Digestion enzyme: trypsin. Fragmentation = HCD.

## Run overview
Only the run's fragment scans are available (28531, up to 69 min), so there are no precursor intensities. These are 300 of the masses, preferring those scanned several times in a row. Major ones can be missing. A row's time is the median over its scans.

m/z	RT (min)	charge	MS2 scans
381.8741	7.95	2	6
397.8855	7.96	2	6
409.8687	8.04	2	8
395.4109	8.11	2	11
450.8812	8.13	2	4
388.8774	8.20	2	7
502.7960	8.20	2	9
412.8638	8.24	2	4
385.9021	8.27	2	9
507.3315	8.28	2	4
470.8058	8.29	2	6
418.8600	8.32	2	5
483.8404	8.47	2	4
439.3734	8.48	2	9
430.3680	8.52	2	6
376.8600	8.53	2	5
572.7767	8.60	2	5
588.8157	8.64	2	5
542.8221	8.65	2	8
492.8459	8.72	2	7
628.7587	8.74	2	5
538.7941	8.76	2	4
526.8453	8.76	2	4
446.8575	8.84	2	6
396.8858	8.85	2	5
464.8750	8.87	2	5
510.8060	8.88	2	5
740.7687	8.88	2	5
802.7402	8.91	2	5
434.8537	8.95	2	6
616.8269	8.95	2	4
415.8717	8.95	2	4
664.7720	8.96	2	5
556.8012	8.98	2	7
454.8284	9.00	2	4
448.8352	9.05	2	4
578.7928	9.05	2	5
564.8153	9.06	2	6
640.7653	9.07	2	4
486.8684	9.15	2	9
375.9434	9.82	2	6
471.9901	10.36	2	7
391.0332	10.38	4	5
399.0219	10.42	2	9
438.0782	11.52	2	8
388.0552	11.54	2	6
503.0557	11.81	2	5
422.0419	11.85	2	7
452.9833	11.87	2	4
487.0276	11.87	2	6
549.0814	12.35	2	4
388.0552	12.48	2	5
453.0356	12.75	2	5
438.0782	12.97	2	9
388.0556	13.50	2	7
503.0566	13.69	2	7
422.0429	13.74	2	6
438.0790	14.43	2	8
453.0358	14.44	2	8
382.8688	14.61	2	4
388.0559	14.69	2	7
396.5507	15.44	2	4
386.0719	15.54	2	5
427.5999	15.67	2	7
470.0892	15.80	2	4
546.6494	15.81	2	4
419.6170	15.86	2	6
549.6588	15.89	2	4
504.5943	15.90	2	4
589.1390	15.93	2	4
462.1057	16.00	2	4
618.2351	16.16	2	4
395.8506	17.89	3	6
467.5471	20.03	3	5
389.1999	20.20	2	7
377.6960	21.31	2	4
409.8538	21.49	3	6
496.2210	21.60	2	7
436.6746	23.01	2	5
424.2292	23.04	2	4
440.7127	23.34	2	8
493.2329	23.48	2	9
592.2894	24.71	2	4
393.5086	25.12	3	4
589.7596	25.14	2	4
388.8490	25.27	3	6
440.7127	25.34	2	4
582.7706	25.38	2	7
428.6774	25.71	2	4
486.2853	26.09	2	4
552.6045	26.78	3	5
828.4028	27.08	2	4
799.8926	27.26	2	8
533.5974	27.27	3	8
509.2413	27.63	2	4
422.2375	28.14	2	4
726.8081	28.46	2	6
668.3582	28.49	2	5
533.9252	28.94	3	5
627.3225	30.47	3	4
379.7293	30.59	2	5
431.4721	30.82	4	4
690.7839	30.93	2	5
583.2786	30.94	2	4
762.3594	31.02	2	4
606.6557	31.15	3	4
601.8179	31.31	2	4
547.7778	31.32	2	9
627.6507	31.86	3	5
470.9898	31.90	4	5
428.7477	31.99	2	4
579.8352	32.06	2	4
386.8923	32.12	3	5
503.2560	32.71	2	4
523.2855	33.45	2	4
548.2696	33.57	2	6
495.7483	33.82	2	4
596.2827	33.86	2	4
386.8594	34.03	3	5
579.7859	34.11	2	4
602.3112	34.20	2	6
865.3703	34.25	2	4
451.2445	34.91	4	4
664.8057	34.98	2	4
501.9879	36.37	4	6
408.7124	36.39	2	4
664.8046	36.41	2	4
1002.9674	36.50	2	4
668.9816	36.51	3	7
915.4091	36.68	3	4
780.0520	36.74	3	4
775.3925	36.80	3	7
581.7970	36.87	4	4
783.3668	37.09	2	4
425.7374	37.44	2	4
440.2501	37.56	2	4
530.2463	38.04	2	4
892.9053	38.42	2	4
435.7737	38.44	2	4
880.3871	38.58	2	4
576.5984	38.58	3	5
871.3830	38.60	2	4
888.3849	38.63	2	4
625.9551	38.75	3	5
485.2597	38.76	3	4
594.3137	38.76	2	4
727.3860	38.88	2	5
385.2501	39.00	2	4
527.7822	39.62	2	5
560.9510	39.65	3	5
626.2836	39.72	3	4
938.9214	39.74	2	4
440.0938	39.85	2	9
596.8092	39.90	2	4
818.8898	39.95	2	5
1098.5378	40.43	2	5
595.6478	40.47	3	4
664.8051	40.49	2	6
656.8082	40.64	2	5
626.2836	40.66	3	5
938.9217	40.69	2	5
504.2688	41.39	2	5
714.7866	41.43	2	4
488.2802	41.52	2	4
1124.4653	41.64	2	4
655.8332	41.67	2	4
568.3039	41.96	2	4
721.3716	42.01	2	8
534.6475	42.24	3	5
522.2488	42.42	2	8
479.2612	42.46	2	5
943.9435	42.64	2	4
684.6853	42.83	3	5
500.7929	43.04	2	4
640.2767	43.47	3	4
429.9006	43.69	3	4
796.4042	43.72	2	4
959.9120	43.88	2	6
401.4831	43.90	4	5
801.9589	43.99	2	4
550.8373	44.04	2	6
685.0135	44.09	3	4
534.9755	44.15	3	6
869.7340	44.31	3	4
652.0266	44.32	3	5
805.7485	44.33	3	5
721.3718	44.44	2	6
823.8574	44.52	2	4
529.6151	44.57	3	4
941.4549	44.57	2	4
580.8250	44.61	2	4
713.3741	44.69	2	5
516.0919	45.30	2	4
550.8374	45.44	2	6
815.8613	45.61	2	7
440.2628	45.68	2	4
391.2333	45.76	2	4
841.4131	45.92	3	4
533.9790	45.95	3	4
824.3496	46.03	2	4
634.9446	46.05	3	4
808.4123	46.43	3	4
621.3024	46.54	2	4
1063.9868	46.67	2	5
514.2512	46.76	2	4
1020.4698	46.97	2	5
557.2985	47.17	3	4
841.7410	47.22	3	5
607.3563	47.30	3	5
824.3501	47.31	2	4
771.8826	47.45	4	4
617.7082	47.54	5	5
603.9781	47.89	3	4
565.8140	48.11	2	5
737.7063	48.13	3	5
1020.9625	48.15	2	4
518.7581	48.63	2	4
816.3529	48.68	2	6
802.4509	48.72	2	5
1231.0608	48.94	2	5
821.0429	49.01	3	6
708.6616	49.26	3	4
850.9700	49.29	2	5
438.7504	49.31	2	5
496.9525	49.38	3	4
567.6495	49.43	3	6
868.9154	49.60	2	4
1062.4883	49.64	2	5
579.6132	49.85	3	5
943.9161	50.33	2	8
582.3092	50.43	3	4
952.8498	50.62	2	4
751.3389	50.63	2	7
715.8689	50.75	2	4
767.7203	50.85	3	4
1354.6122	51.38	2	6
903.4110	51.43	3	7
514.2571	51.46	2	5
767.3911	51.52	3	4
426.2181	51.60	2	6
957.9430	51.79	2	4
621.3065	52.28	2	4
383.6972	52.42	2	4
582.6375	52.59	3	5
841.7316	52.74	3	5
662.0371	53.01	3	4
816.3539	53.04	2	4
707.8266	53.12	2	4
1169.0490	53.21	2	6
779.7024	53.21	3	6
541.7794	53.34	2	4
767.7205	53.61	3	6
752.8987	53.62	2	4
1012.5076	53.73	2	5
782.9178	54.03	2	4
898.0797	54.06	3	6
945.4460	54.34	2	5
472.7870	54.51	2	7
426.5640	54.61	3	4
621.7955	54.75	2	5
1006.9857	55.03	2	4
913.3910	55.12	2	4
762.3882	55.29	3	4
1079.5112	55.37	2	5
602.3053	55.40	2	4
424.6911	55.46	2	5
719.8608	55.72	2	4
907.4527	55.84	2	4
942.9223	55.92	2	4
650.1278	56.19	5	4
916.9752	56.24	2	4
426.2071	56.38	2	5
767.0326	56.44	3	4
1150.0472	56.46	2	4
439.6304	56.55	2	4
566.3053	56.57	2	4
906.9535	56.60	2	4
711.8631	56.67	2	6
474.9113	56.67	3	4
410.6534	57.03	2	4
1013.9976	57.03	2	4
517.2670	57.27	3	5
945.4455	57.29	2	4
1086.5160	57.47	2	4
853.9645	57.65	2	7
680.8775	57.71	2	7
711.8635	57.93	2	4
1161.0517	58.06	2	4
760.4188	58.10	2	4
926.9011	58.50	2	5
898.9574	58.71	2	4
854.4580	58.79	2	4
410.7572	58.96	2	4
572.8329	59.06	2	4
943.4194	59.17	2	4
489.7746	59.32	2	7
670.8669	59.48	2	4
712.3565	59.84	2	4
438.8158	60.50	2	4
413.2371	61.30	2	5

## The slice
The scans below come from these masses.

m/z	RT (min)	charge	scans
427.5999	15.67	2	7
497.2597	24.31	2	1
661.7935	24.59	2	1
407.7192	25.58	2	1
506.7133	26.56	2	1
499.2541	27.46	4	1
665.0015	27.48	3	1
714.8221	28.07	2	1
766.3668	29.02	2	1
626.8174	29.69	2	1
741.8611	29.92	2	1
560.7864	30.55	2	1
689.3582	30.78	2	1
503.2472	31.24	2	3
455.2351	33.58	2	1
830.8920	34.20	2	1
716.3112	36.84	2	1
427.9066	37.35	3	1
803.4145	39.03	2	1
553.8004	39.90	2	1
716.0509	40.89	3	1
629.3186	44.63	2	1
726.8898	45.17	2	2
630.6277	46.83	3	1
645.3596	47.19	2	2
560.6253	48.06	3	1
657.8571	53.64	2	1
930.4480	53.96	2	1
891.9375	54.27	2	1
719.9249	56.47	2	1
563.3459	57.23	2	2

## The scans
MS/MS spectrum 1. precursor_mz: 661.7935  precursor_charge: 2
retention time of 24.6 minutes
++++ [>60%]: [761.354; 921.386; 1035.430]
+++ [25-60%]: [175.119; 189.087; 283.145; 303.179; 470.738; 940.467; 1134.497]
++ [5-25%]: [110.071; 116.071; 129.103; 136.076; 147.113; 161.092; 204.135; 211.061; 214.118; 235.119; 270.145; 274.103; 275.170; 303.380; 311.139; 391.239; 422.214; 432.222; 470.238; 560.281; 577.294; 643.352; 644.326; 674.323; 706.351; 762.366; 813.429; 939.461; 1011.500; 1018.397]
Peaks accounted for: 175.119 = y1+, 303.179 = y2+, 432.222 = y3+, 560.281 = y4+, 674.323 = y5+, 761.354 = y6+, 921.386 = y7+, 1035.430 = y8+, 1134.497 = y9+, 189.087 = b2+, 1018.397 = y8-NH3+, 270.145 = b3-H2O+, 161.092 = a2+, 214.118 = int. VN
Leading candidate: TSVNC[+57.0215]SNQEQR (high)

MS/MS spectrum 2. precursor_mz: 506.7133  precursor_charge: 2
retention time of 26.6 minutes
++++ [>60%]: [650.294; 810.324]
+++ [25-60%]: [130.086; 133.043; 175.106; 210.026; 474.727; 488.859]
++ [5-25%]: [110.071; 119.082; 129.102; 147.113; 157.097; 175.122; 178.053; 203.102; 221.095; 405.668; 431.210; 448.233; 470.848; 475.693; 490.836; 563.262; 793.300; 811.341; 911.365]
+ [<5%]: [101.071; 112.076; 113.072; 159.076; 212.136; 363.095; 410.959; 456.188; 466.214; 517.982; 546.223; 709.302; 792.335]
Peaks accounted for: 175.122 = y1+, 448.233 = y3+, 563.262 = y4+, 650.294 = y5+, 810.324 = y6+, 405.668 = y6++, 911.365 = y7+, 456.188 = y7++, 203.102 = b2+, 431.210 = y3-NH3+, 546.223 = y4-NH3+, 793.300 = y6-NH3+, 175.106 = a2+, 363.095 = int. C[+57.0215]SD, 133.043 = imm. C(cam)
Leading candidate: TTC[+57.0215]SDC[+57.0215]IR (high)

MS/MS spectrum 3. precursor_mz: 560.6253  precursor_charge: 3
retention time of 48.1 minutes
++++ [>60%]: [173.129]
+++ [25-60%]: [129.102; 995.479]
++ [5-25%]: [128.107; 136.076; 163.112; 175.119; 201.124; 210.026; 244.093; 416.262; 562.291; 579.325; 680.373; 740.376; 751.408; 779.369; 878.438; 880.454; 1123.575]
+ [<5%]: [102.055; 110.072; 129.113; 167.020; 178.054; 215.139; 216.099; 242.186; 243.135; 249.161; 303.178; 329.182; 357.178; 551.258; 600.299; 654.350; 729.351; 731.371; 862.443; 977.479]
Peaks accounted for: 175.119 = y1+, 303.178 = y2+, 416.262 = y3+, 579.325 = y4+, 680.373 = y5+, 751.408 = y6+, 880.454 = y7+, 995.479 = y8+, 1123.575 = y9+, 562.291 = y9++, 654.350 = y11++, 740.376 = y13++, 201.124 = b2+, 862.443 = y7-H2O+, 731.371 = y13-H2O++, 173.129 = a2+, 242.186 = int. LK, 244.093 = int. GDA, 357.178 = int. IGDA, 102.055 = imm. E, 129.113 = imm. R, 136.076 = imm. Y
Leading candidate: SIGDALKDEATYLQR (high)

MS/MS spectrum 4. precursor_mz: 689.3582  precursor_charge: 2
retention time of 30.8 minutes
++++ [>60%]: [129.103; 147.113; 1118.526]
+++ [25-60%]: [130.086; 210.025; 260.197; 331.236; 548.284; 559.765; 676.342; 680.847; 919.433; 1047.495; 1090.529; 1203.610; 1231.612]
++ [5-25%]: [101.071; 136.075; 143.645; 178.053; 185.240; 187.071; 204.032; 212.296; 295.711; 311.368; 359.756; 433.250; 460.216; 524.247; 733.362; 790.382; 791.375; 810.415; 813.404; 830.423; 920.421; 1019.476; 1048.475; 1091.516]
Peaks accounted for: 147.113 = y1+, 260.197 = y2+, 331.236 = y3+, 433.250 = b3+, 548.284 = b4+, 676.342 = b5+, 733.362 = b6+, 790.382 = b7+, 919.433 = b8+, 460.216 = b8++, 1047.495 = b9+, 524.247 = b9++, 1118.526 = b10+, 559.765 = b10++, 1231.612 = b11+, 129.103 = y1-H2O+, 130.086 = y1-NH3+, 813.404 = y8-NH3+, 1090.529 = y10-H2O+, 1091.516 = y10-NH3+, 1203.610 = y11-H2O+, 680.847 = precursor-NH3++, 187.071 = int. GE, 101.071 = imm. Q, 136.075 = imm. Y
Leading candidate: RIYDQGGEQALK (high)

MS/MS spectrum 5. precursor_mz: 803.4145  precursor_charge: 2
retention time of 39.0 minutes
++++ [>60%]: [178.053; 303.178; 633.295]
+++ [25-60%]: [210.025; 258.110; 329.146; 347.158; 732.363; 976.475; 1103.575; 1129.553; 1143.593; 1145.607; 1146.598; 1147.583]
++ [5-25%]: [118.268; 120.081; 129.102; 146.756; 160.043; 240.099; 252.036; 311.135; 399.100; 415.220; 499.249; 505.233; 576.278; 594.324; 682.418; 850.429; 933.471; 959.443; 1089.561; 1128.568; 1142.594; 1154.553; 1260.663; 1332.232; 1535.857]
Peaks accounted for: 303.178 = y2+, 505.233 = y4+, 576.278 = y5+, 633.295 = y6+, 732.363 = y7+, 976.475 = y9+, 1089.561 = y10+, 1146.598 = y11+, 347.158 = b4+, 959.443 = y9-NH3+, 1128.568 = y11-H2O+, 1129.553 = y11-NH3+, 258.110 = b3-H2O+, 329.146 = b4-H2O+, 499.249 = b6-H2O+
Leading candidate: SSTAIGLSR[+0.9840]VGASDQR (fairly high)

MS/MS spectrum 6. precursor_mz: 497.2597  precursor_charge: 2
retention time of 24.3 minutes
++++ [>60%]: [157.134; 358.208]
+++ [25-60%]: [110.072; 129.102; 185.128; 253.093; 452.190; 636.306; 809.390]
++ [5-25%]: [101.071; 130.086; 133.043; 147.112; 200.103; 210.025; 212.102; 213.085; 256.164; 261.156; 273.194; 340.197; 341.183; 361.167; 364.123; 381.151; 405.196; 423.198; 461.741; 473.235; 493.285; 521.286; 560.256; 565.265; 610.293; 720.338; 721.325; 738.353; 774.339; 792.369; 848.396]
Peaks accounted for: 147.112 = y1+, 261.156 = y2+, 358.208 = y3+, 473.235 = y4+, 610.293 = y5+, 738.353 = y6+, 809.390 = y7+, 405.196 = y7++, 461.741 = y8++, 185.128 = b2+, 256.164 = b3+, 521.286 = b5+, 636.306 = b6+, 129.102 = y1-H2O+, 130.086 = y1-NH3+, 340.197 = y3-H2O+, 341.183 = y3-NH3+, 720.338 = y6-H2O+, 721.325 = y6-NH3+, 361.167 = y6-NH3++, 792.369 = y7-NH3+, 157.134 = a2+, 493.285 = a5+, 200.103 = int. AQ, 212.102 = int. PN, 213.085 = int. DP, 253.093 = int. HD, 381.151 = int. QHD, 452.190 = int. AQHD, 101.071 = imm. Q, 110.072 = imm. H
Leading candidate: ALAQHDPNK (high)

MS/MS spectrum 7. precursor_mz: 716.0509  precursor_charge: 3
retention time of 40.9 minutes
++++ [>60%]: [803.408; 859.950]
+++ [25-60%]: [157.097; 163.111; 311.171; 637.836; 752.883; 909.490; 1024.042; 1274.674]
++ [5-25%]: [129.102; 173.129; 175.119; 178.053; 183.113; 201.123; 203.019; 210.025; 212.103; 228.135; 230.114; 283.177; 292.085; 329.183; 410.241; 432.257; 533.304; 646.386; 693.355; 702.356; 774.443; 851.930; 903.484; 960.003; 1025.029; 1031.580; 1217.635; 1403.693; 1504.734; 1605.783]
Peaks accounted for: 175.119 = y1+, 432.257 = y4+, 533.304 = y5+, 646.386 = y6+, 774.443 = y7+, 903.484 = y8+, 1031.580 = y9+, 1217.635 = y11+, 1274.674 = y12+, 637.836 = y12++, 1403.693 = y13+, 702.356 = y13++, 1504.734 = y14+, 752.883 = y14++, 1605.783 = y15+, 803.408 = y15++, 859.950 = y16++, 909.490 = y17++, 960.003 = y18++, 1024.042 = y20++, 157.097 = b2+, 228.135 = b3+, 329.183 = b4+, 693.355 = y13-H2O++, 311.171 = b4-H2O+, 410.241 = b5-H2O+, 129.102 = a2+, 173.129 = int. TV-CO, 183.113 = int. TV-H2O, 201.123 = int. TV, 212.103 = int. GAT-H2O, 230.114 = int. GAT
Leading candidate: VGATVLTTEGGEKEQITSGLR (high)

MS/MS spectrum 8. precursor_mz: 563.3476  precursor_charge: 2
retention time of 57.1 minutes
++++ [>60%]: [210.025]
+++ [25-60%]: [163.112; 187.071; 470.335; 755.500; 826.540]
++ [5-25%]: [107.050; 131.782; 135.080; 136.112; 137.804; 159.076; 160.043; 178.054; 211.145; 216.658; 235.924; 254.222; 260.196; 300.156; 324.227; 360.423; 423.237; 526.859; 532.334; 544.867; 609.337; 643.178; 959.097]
Peaks accounted for: 260.196 = y2+, 470.335 = y4+, 755.500 = y7+, 826.540 = y8+, 187.071 = b2+, 300.156 = b3+, 159.076 = a2+, 324.227 = int. LPI
Leading candidate: DALATALPILK (high)

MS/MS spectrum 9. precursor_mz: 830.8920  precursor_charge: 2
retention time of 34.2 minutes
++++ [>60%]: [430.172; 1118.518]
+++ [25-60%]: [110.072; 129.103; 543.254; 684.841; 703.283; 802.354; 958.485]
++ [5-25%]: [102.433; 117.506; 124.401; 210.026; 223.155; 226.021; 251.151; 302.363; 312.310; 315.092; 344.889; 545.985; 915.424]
Peaks accounted for: 958.485 = y8+, 1118.518 = y9+, 684.841 = y11++, 430.172 = b3+, 543.254 = b4+, 703.283 = b5+, 802.354 = b6+, 915.424 = b7+, 129.103 = y1-H2O+, 223.155 = int. HL-CO, 251.151 = int. HL, 110.072 = imm. H
Leading candidate: YEHLC[+57.0215]VINEQNNK (high)

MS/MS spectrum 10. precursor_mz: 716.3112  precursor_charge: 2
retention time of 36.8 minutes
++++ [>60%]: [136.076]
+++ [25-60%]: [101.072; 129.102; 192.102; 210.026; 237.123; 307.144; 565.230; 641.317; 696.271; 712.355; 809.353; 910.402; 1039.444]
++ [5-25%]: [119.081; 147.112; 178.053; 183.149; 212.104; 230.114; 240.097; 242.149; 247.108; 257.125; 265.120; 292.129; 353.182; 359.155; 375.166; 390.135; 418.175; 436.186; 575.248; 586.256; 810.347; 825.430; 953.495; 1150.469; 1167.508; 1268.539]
Peaks accounted for: 147.112 = y1+, 307.144 = y2+, 436.186 = y3+, 565.230 = y4+, 696.271 = y5+, 809.353 = y6+, 910.402 = y7+, 1039.444 = y8+, 1167.508 = y9+, 1268.539 = y10+, 265.120 = b2+, 129.102 = y1-H2O+, 418.175 = y3-H2O+, 1150.469 = y9-NH3+, 575.248 = y9-H2O++, 247.108 = b2-H2O+, 375.166 = b3-H2O+, 237.123 = a2+, 212.104 = int. TQ-H2O, 230.114 = int. TQ, 359.155 = int. TQE, 390.135 = int. MEE, 101.072 = imm. Q, 136.076 = imm. Y
Leading candidate: YTQETLMEEC[+57.0215]K (high)

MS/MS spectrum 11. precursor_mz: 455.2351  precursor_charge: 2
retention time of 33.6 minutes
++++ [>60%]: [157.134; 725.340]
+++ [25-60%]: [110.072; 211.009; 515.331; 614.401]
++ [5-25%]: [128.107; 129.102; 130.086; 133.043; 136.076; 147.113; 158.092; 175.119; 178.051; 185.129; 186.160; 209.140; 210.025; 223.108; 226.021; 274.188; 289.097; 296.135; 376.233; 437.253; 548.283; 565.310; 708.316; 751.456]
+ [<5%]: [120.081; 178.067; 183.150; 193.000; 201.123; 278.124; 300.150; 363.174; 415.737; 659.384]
Peaks accounted for: 175.119 = y1+, 274.188 = y2+, 437.253 = y3+, 565.310 = y4+, 725.340 = y5+, 363.174 = y5++, 185.129 = b2+, 158.092 = y1-NH3+, 548.283 = y4-NH3+, 708.316 = y5-NH3+, 157.134 = a2+, 289.097 = int. C[+57.0215]Q, 133.043 = imm. C(cam), 136.076 = imm. Y
Leading candidate: AIC[+57.0215]QYVR (high)

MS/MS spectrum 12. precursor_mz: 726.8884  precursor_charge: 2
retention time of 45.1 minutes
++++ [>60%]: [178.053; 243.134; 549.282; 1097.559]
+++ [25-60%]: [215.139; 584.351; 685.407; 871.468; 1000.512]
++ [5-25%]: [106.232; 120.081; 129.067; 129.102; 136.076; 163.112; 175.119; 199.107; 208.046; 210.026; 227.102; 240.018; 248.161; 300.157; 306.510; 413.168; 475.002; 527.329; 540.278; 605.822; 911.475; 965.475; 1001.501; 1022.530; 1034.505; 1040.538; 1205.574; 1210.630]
Peaks accounted for: 175.119 = y1+, 527.329 = y5+, 584.351 = y6+, 685.407 = y7+, 871.468 = y9+, 1000.512 = y10+, 1097.559 = y11+, 549.282 = y11++, 1210.630 = y12+, 605.822 = y12++, 243.134 = b2+, 540.278 = y11-H2O++, 215.139 = a2+, 199.107 = int. PE-CO, 227.102 = int. PE, 413.168 = int. PEGE
Leading candidate: LELPEGETGPAAIR (high)

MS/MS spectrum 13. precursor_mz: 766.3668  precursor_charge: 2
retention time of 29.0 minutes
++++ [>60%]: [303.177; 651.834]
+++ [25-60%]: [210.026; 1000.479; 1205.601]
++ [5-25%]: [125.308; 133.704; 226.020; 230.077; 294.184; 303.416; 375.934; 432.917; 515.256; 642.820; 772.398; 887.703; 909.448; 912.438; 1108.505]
Peaks accounted for: 303.177 = y2+, 515.256 = y4+, 772.398 = y7+, 909.448 = y8+, 1205.601 = y11+, 651.834 = y12++, 230.077 = b2+, 642.820 = y12-H2O++
Leading candidate: DNPPAQHSGLPDQR (fairly high)

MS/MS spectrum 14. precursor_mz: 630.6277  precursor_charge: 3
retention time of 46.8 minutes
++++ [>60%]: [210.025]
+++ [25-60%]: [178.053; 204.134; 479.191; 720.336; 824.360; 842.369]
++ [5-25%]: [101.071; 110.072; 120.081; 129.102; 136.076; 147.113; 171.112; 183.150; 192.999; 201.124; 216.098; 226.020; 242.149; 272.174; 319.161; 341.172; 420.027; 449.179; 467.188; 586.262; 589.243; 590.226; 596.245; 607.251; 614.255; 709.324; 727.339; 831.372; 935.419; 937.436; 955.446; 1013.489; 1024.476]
Peaks accounted for: 147.113 = y1+, 204.134 = y2+, 319.161 = y3+, 479.191 = y4+, 607.251 = y5+, 720.336 = y6+, 935.419 = y8+, 467.188 = b4+, 614.255 = b5+, 727.339 = b6+, 842.369 = b7+, 955.446 = b8+, 129.102 = y1-H2O+, 590.226 = y5-NH3+, 831.372 = y7-NH3+, 449.179 = b4-H2O+, 596.245 = b5-H2O+, 709.324 = b6-H2O+, 824.360 = b7-H2O+, 937.436 = b8-H2O+, 1024.476 = b9-H2O+, 586.262 = a5+, 201.124 = int. LS, 216.098 = int. SQ, 242.149 = int. QI, 101.071 = imm. Q, 110.072 = imm. H, 120.081 = imm. F
Leading candidate: EAEHFIDLSQIQC[+57.0215]N[+0.9840]GK (high)

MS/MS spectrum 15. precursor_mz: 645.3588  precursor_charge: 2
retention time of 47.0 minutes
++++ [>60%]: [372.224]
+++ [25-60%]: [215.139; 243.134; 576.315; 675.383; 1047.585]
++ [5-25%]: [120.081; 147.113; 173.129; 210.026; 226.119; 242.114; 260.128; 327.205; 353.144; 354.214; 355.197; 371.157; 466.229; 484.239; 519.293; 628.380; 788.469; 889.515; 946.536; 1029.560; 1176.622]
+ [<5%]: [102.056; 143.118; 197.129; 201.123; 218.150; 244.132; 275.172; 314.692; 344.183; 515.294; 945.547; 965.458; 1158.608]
Peaks accounted for: 147.113 = y1+, 218.150 = y2+, 275.172 = y3+, 372.224 = y4+, 519.293 = y5+, 576.315 = y6+, 675.383 = y7+, 788.469 = y8+, 889.515 = y9+, 946.536 = y10+, 1047.585 = y11+, 1176.622 = y12+, 243.134 = b2+, 344.183 = b3+, 201.123 = y2-NH3+, 354.214 = y4-H2O+, 355.197 = y4-NH3+, 515.294 = y11-H2O++, 1158.608 = y12-H2O+, 484.239 = b5-H2O+, 215.139 = a2+, 226.119 = int. PGA, 102.056 = imm. E, 120.081 = imm. F
Leading candidate: IETGTIVGFPGAK (high)

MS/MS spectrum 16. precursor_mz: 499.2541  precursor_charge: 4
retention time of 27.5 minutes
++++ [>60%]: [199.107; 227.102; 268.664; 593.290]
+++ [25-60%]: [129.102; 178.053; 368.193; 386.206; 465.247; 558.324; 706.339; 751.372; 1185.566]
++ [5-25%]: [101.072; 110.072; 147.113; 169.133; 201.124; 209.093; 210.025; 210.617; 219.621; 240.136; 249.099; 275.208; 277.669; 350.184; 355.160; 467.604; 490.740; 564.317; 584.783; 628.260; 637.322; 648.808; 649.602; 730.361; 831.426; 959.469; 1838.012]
Peaks accounted for: 147.113 = y1+, 275.208 = y2+, 558.324 = y5+, 730.361 = y7+, 831.426 = y8+, 959.469 = y9+, 1185.566 = y11+, 593.290 = y11++, 706.339 = y13++, 386.206 = b3+, 129.102 = y1-H2O+, 584.783 = y11-NH3++, 648.808 = y12-H2O++, 240.136 = b2-H2O+, 368.193 = b3-H2O+, 465.247 = b4-H2O+, 564.317 = b5-H2O+, 199.107 = int. PE-CO, 209.093 = int. PE-H2O, 227.102 = int. PE, 355.160 = int. PEQ, 628.260 = int. PEQTGD, 101.072 = imm. Q
Leading candidate: EKQPVPEPEQTGDGPEKK via the M+1 peak (high)

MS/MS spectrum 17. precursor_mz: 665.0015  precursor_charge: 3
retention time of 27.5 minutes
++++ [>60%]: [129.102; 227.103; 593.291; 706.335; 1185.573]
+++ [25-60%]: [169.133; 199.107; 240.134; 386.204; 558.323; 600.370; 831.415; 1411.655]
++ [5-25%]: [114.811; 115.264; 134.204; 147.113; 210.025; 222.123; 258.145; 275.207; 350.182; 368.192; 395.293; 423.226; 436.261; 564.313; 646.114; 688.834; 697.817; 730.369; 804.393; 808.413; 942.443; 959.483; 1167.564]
Peaks accounted for: 147.113 = y1+, 275.207 = y2+, 558.323 = y5+, 730.369 = y7+, 831.415 = y8+, 959.483 = y9+, 1185.573 = y11+, 593.291 = y11++, 1411.655 = y13+, 706.335 = y13++, 804.393 = y15++, 258.145 = b2+, 386.204 = b3+, 808.413 = b7+, 129.102 = y1-H2O+, 942.443 = y9-NH3+, 1167.564 = y11-H2O+, 697.817 = y13-NH3++, 240.134 = b2-H2O+, 368.192 = b3-H2O+, 564.313 = b5-H2O+, 199.107 = int. PE-CO, 227.103 = int. PE
Leading candidate: EKQPVPEPEQTGDGPEKK (high)

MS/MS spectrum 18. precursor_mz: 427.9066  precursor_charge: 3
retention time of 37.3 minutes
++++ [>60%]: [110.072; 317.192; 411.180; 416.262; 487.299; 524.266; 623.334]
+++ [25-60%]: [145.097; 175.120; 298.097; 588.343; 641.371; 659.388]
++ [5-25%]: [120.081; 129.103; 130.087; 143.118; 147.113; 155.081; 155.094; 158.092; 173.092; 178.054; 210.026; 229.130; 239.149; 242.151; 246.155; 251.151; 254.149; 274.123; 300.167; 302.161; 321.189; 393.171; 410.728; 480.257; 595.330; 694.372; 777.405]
Peaks accounted for: 175.120 = y1+, 246.155 = y2+, 317.192 = y3+, 416.262 = y4+, 487.299 = y5+, 588.343 = y6+, 659.388 = y7+, 298.097 = b2+, 411.180 = b3+, 524.266 = b4+, 623.334 = b5+, 694.372 = b6+, 158.092 = y1-NH3+, 229.130 = y2-NH3+, 300.167 = y3-NH3+, 641.371 = y7-H2O+, 321.189 = y7-H2O++, 393.171 = b3-H2O+, 777.405 = b7-H2O+, 145.097 = int. AT-CO, 155.081 = int. AT-H2O, 173.092 = int. AT, 242.151 = int. AVA, 274.123 = int. C[+57.0215]I, 110.072 = imm. H
Leading candidate: HC[+57.0215]ILVATAVAAR (high)

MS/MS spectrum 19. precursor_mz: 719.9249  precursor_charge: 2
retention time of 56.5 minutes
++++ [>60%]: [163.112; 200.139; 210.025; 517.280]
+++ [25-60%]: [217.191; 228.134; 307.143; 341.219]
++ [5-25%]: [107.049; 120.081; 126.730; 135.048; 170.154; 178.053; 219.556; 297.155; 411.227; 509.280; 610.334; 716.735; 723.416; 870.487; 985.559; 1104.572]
Peaks accounted for: 307.143 = y2+, 517.280 = y4+, 985.559 = y9+, 228.134 = b2+, 341.219 = b3+, 200.139 = a2+
Leading candidate: NLLLAQGLVPIC[+57.0215]K (fairly high)

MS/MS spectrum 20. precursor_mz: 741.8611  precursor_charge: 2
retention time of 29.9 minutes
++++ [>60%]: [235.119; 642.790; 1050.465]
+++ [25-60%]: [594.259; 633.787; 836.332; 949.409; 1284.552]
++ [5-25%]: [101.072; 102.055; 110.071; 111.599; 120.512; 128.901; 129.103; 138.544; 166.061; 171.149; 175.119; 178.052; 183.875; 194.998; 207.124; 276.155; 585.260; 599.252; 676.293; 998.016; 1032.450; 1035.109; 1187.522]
Peaks accounted for: 175.119 = y1+, 676.293 = y7+, 836.332 = y8+, 949.409 = y9+, 1050.465 = y10+, 1187.522 = y11+, 594.259 = y11++, 1284.552 = y12+, 642.790 = y12++, 1032.450 = y10-H2O+, 585.260 = y11-H2O++, 633.787 = y12-H2O++, 171.149 = a2+, 207.124 = int. PH-CO, 235.119 = int. PH, 110.071 = imm. H
Leading candidate: VVPHTLC[+57.0215]GAGSNDR (high)

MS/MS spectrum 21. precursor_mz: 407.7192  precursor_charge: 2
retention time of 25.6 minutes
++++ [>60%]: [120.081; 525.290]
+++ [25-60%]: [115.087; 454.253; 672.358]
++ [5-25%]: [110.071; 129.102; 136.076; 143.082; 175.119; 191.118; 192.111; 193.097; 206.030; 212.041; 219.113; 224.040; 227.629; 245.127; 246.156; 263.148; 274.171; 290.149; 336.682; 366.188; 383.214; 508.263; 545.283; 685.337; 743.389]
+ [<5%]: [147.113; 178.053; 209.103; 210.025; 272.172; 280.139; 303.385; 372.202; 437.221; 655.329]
Peaks accounted for: 175.119 = y1+, 246.156 = y2+, 383.214 = y3+, 454.253 = y4+, 227.629 = y4++, 525.290 = y5+, 263.148 = y5++, 672.358 = y6+, 336.682 = y6++, 743.389 = y7+, 372.202 = y7++, 143.082 = b2+, 290.149 = b3+, 366.188 = y3-NH3+, 437.221 = y4-NH3+, 508.263 = y5-NH3+, 655.329 = y6-NH3+, 115.087 = a2+, 191.118 = int. AF-CO, 209.103 = int. AH, 219.113 = int. AF, 280.139 = int. AAH, 110.071 = imm. H, 120.081 = imm. F
Leading candidate: AAFAAHAR (high)

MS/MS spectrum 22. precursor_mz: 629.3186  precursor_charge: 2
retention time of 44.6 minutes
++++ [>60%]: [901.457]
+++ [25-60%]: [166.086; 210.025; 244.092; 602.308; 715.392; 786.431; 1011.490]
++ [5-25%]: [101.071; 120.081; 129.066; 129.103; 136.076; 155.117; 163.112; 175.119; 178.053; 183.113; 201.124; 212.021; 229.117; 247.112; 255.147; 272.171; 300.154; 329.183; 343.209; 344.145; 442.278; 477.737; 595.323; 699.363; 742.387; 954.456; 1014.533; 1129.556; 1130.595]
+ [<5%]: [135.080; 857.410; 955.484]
Peaks accounted for: 175.119 = y1+, 272.171 = y2+, 343.209 = y3+, 442.278 = y4+, 602.308 = y5+, 715.392 = y6+, 786.431 = y7+, 901.457 = y8+, 1014.533 = y9+, 129.066 = b2+, 244.092 = b3+, 255.147 = y2-NH3+, 101.071 = a2+, 201.124 = int. DI-CO, 229.117 = int. DI, 300.154 = int. ADI, 344.145 = int. DID
Leading candidate: GADIDALC[+57.0215]VAPR (high)

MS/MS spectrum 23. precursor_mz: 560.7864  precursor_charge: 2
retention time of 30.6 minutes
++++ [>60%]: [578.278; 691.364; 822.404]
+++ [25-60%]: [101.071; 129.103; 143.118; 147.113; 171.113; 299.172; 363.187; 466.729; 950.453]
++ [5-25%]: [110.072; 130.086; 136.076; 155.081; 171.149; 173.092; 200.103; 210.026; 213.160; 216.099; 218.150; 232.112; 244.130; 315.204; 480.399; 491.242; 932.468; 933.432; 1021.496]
Peaks accounted for: 147.113 = y1+, 363.187 = y3+, 491.242 = y4+, 578.278 = y5+, 691.364 = y6+, 822.404 = y7+, 950.453 = y8+, 1021.496 = y9+, 171.113 = b2+, 299.172 = b3+, 129.103 = y1-H2O+, 130.086 = y1-NH3+, 933.432 = y8-NH3+, 466.729 = y8-H2O++, 143.118 = a2+, 200.103 = int. AQ, 216.099 = int. SQ, 101.071 = imm. Q
Leading candidate: VAQMISQSEK (high)

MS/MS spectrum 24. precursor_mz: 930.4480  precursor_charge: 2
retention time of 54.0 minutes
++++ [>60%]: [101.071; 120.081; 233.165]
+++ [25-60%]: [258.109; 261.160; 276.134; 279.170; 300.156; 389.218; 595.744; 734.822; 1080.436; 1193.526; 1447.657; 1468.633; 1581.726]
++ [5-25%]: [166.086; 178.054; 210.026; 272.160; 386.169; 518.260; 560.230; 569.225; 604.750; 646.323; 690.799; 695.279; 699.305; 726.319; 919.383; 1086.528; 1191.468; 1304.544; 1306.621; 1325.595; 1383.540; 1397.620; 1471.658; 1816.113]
Peaks accounted for: 166.086 = y1+, 279.170 = y2+, 1086.528 = y10+, 1471.658 = y13+, 261.160 = b2+, 389.218 = b3+, 518.260 = b4+, 646.323 = b5+, 1397.620 = b12+, 699.305 = b12++, 1468.633 = b13+, 734.822 = b13++, 1581.726 = b14+, 1325.595 = y12-NH3+, 1193.526 = b10-H2O+, 690.799 = b12-NH3++, 726.319 = b13-NH3++, 233.165 = a2+, 258.109 = int. QE, 276.134 = int. FQ, 386.169 = int. QEQ, 101.071 = imm. Q, 120.081 = imm. F
Leading candidate: LFQEQQNEGHGEALLF (high)

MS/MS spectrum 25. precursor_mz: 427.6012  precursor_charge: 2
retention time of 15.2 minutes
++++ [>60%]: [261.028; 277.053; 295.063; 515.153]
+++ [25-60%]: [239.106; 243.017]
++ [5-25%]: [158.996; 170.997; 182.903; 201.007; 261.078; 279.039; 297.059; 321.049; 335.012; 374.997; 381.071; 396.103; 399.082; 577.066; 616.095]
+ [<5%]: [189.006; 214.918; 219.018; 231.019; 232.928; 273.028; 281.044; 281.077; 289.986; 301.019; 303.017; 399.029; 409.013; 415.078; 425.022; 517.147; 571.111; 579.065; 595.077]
Peaks accounted for: none made
Leading candidate: no confident match

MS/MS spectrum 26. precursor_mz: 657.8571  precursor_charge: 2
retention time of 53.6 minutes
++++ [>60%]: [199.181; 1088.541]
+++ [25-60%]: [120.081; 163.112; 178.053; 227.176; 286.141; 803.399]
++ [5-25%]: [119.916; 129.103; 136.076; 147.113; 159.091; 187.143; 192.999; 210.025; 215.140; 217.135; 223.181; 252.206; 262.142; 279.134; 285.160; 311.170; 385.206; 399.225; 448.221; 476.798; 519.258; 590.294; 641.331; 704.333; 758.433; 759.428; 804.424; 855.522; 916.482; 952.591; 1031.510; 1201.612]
Peaks accounted for: 147.113 = y1+, 262.142 = y2+, 448.221 = y3+, 519.258 = y4+, 590.294 = y5+, 704.333 = y6+, 803.399 = y7+, 916.482 = y8+, 1031.510 = y9+, 1088.541 = y10+, 1201.612 = y11+, 227.176 = b2+, 399.225 = b4+, 129.103 = y1-H2O+, 199.181 = a2+, 286.141 = int. LGD, 385.206 = int. GDIV, 159.091 = imm. W
Leading candidate: ILGDIVNAAWDK (high)

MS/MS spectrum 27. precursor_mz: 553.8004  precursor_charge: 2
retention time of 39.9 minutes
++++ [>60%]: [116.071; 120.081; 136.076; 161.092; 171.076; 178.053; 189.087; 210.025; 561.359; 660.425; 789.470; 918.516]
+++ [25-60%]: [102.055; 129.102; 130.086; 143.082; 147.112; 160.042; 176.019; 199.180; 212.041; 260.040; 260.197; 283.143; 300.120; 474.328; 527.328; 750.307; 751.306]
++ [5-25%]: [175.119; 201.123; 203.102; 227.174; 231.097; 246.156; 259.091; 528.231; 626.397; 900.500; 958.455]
Peaks accounted for: 147.112 = y1+, 260.197 = y2+, 474.328 = y4+, 561.359 = y5+, 660.425 = y6+, 789.470 = y7+, 918.516 = y8+, 189.087 = b2+, 129.102 = y1-H2O+, 130.086 = y1-NH3+, 900.500 = y8-H2O+, 171.076 = b2-H2O+, 300.120 = b3-H2O+, 528.231 = b5-H2O+, 161.092 = a2+, 199.180 = int. IL-CO, 203.102 = int. TE-CO, 227.174 = int. IL, 231.097 = int. TE, 259.091 = int. EE, 102.055 = imm. E
Leading candidate: STEEVSTILK (high)

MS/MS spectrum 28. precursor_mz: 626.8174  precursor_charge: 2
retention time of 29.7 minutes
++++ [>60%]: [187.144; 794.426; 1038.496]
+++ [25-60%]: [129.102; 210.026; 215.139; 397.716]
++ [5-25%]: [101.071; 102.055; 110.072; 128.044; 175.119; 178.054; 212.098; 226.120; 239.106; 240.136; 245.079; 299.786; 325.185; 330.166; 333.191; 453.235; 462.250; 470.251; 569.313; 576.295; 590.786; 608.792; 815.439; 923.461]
Peaks accounted for: 175.119 = y1+, 333.191 = y3+, 470.251 = y4+, 569.313 = y5+, 794.426 = y7+, 397.716 = y7++, 923.461 = y8+, 1038.496 = y9+, 576.295 = y10++, 215.139 = b2+, 330.166 = b3+, 453.235 = y8-H2O++, 187.144 = a2+, 226.120 = int. PQ, 245.079 = int. DE, 325.185 = int. PQV, 462.250 = int. PQVH, 101.071 = imm. Q, 102.055 = imm. E, 110.072 = imm. H
Leading candidate: TLDEPQVHASR (high)

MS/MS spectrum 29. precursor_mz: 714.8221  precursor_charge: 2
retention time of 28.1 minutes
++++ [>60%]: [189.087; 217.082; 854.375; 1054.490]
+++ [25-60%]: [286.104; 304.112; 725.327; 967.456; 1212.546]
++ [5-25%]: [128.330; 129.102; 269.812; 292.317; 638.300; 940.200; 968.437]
Peaks accounted for: 638.300 = y6+, 725.327 = y7+, 854.375 = y8+, 967.456 = y9+, 1054.490 = y10+, 1212.546 = y12+, 217.082 = b2+, 304.112 = b3+, 129.102 = y1-H2O+, 286.104 = b3-H2O+, 189.087 = a2+
Leading candidate: SESASLESSESTSK (high)

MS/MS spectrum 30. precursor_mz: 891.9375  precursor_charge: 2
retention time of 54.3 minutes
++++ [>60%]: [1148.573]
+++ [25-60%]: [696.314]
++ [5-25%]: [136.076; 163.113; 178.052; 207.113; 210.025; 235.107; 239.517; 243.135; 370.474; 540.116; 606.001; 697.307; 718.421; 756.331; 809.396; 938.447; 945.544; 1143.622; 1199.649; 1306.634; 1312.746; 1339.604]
Peaks accounted for: 696.314 = y5+, 809.396 = y6+, 938.447 = y7+, 1148.573 = y9+, 1306.634 = y11+, 235.107 = b2+, 207.113 = a2+, 243.135 = int. LE, 136.076 = imm. Y
Leading candidate: YALEGTPIELPYTC[+57.0215]R (fairly high)

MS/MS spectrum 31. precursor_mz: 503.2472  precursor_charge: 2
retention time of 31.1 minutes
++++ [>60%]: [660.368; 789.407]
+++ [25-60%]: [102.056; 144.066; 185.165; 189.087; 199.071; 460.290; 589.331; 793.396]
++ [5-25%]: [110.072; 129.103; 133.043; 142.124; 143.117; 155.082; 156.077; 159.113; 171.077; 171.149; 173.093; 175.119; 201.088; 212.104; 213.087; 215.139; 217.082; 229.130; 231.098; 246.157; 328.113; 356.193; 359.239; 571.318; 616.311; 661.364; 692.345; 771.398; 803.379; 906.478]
Peaks accounted for: 175.119 = y1+, 246.157 = y2+, 359.239 = y3+, 460.290 = y4+, 589.331 = y5+, 660.368 = y6+, 789.407 = y7+, 217.082 = b2+, 229.130 = y2-NH3+, 571.318 = y5-H2O+, 771.398 = y7-H2O+, 199.071 = b2-H2O+, 328.113 = b3-H2O+, 189.087 = a2+, 173.093 = int. EA-CO, 201.088 = int. EA, 213.087 = int. TE-H2O, 215.139 = int. TI, 231.098 = int. TE, 102.056 = imm. E
Leading candidate: DTEAETIAR (high)

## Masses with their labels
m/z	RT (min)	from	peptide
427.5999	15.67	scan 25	unlabelled
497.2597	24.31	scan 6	ALAQHDPNK
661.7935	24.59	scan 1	TSVNC[+57.0215]SNQEQR
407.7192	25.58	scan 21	AAFAAHAR
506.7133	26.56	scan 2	TTC[+57.0215]SDC[+57.0215]IR
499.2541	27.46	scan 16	EKQPVPEPEQTGDGPEKK via the M+1 peak
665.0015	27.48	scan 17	EKQPVPEPEQTGDGPEKK
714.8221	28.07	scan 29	SESASLESSESTSK
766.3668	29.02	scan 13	DNPPAQHSGLPDQR
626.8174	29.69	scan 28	TLDEPQVHASR
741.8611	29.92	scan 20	VVPHTLC[+57.0215]GAGSNDR
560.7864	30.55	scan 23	VAQMISQSEK
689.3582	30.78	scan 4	RIYDQGGEQALK
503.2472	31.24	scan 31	DTEAETIAR
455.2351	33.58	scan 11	AIC[+57.0215]QYVR
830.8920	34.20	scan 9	YEHLC[+57.0215]VINEQNNK
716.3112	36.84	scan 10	YTQETLMEEC[+57.0215]K
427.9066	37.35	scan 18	HC[+57.0215]ILVATAVAAR
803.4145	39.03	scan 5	SSTAIGLSR[+0.9840]VGASDQR
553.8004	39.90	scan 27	STEEVSTILK
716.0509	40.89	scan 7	VGATVLTTEGGEKEQITSGLR
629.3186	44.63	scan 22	GADIDALC[+57.0215]VAPR
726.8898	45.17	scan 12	LELPEGETGPAAIR
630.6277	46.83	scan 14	EAEHFIDLSQIQC[+57.0215]N[+0.9840]GK
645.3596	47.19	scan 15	IETGTIVGFPGAK
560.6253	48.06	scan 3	SIGDALKDEATYLQR
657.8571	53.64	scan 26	ILGDIVNAAWDK
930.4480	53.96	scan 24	LFQEQQNEGHGEALLF
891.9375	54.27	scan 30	YALEGTPIELPYTC[+57.0215]R
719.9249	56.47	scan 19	NLLLAQGLVPIC[+57.0215]K
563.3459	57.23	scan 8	DALATALPILK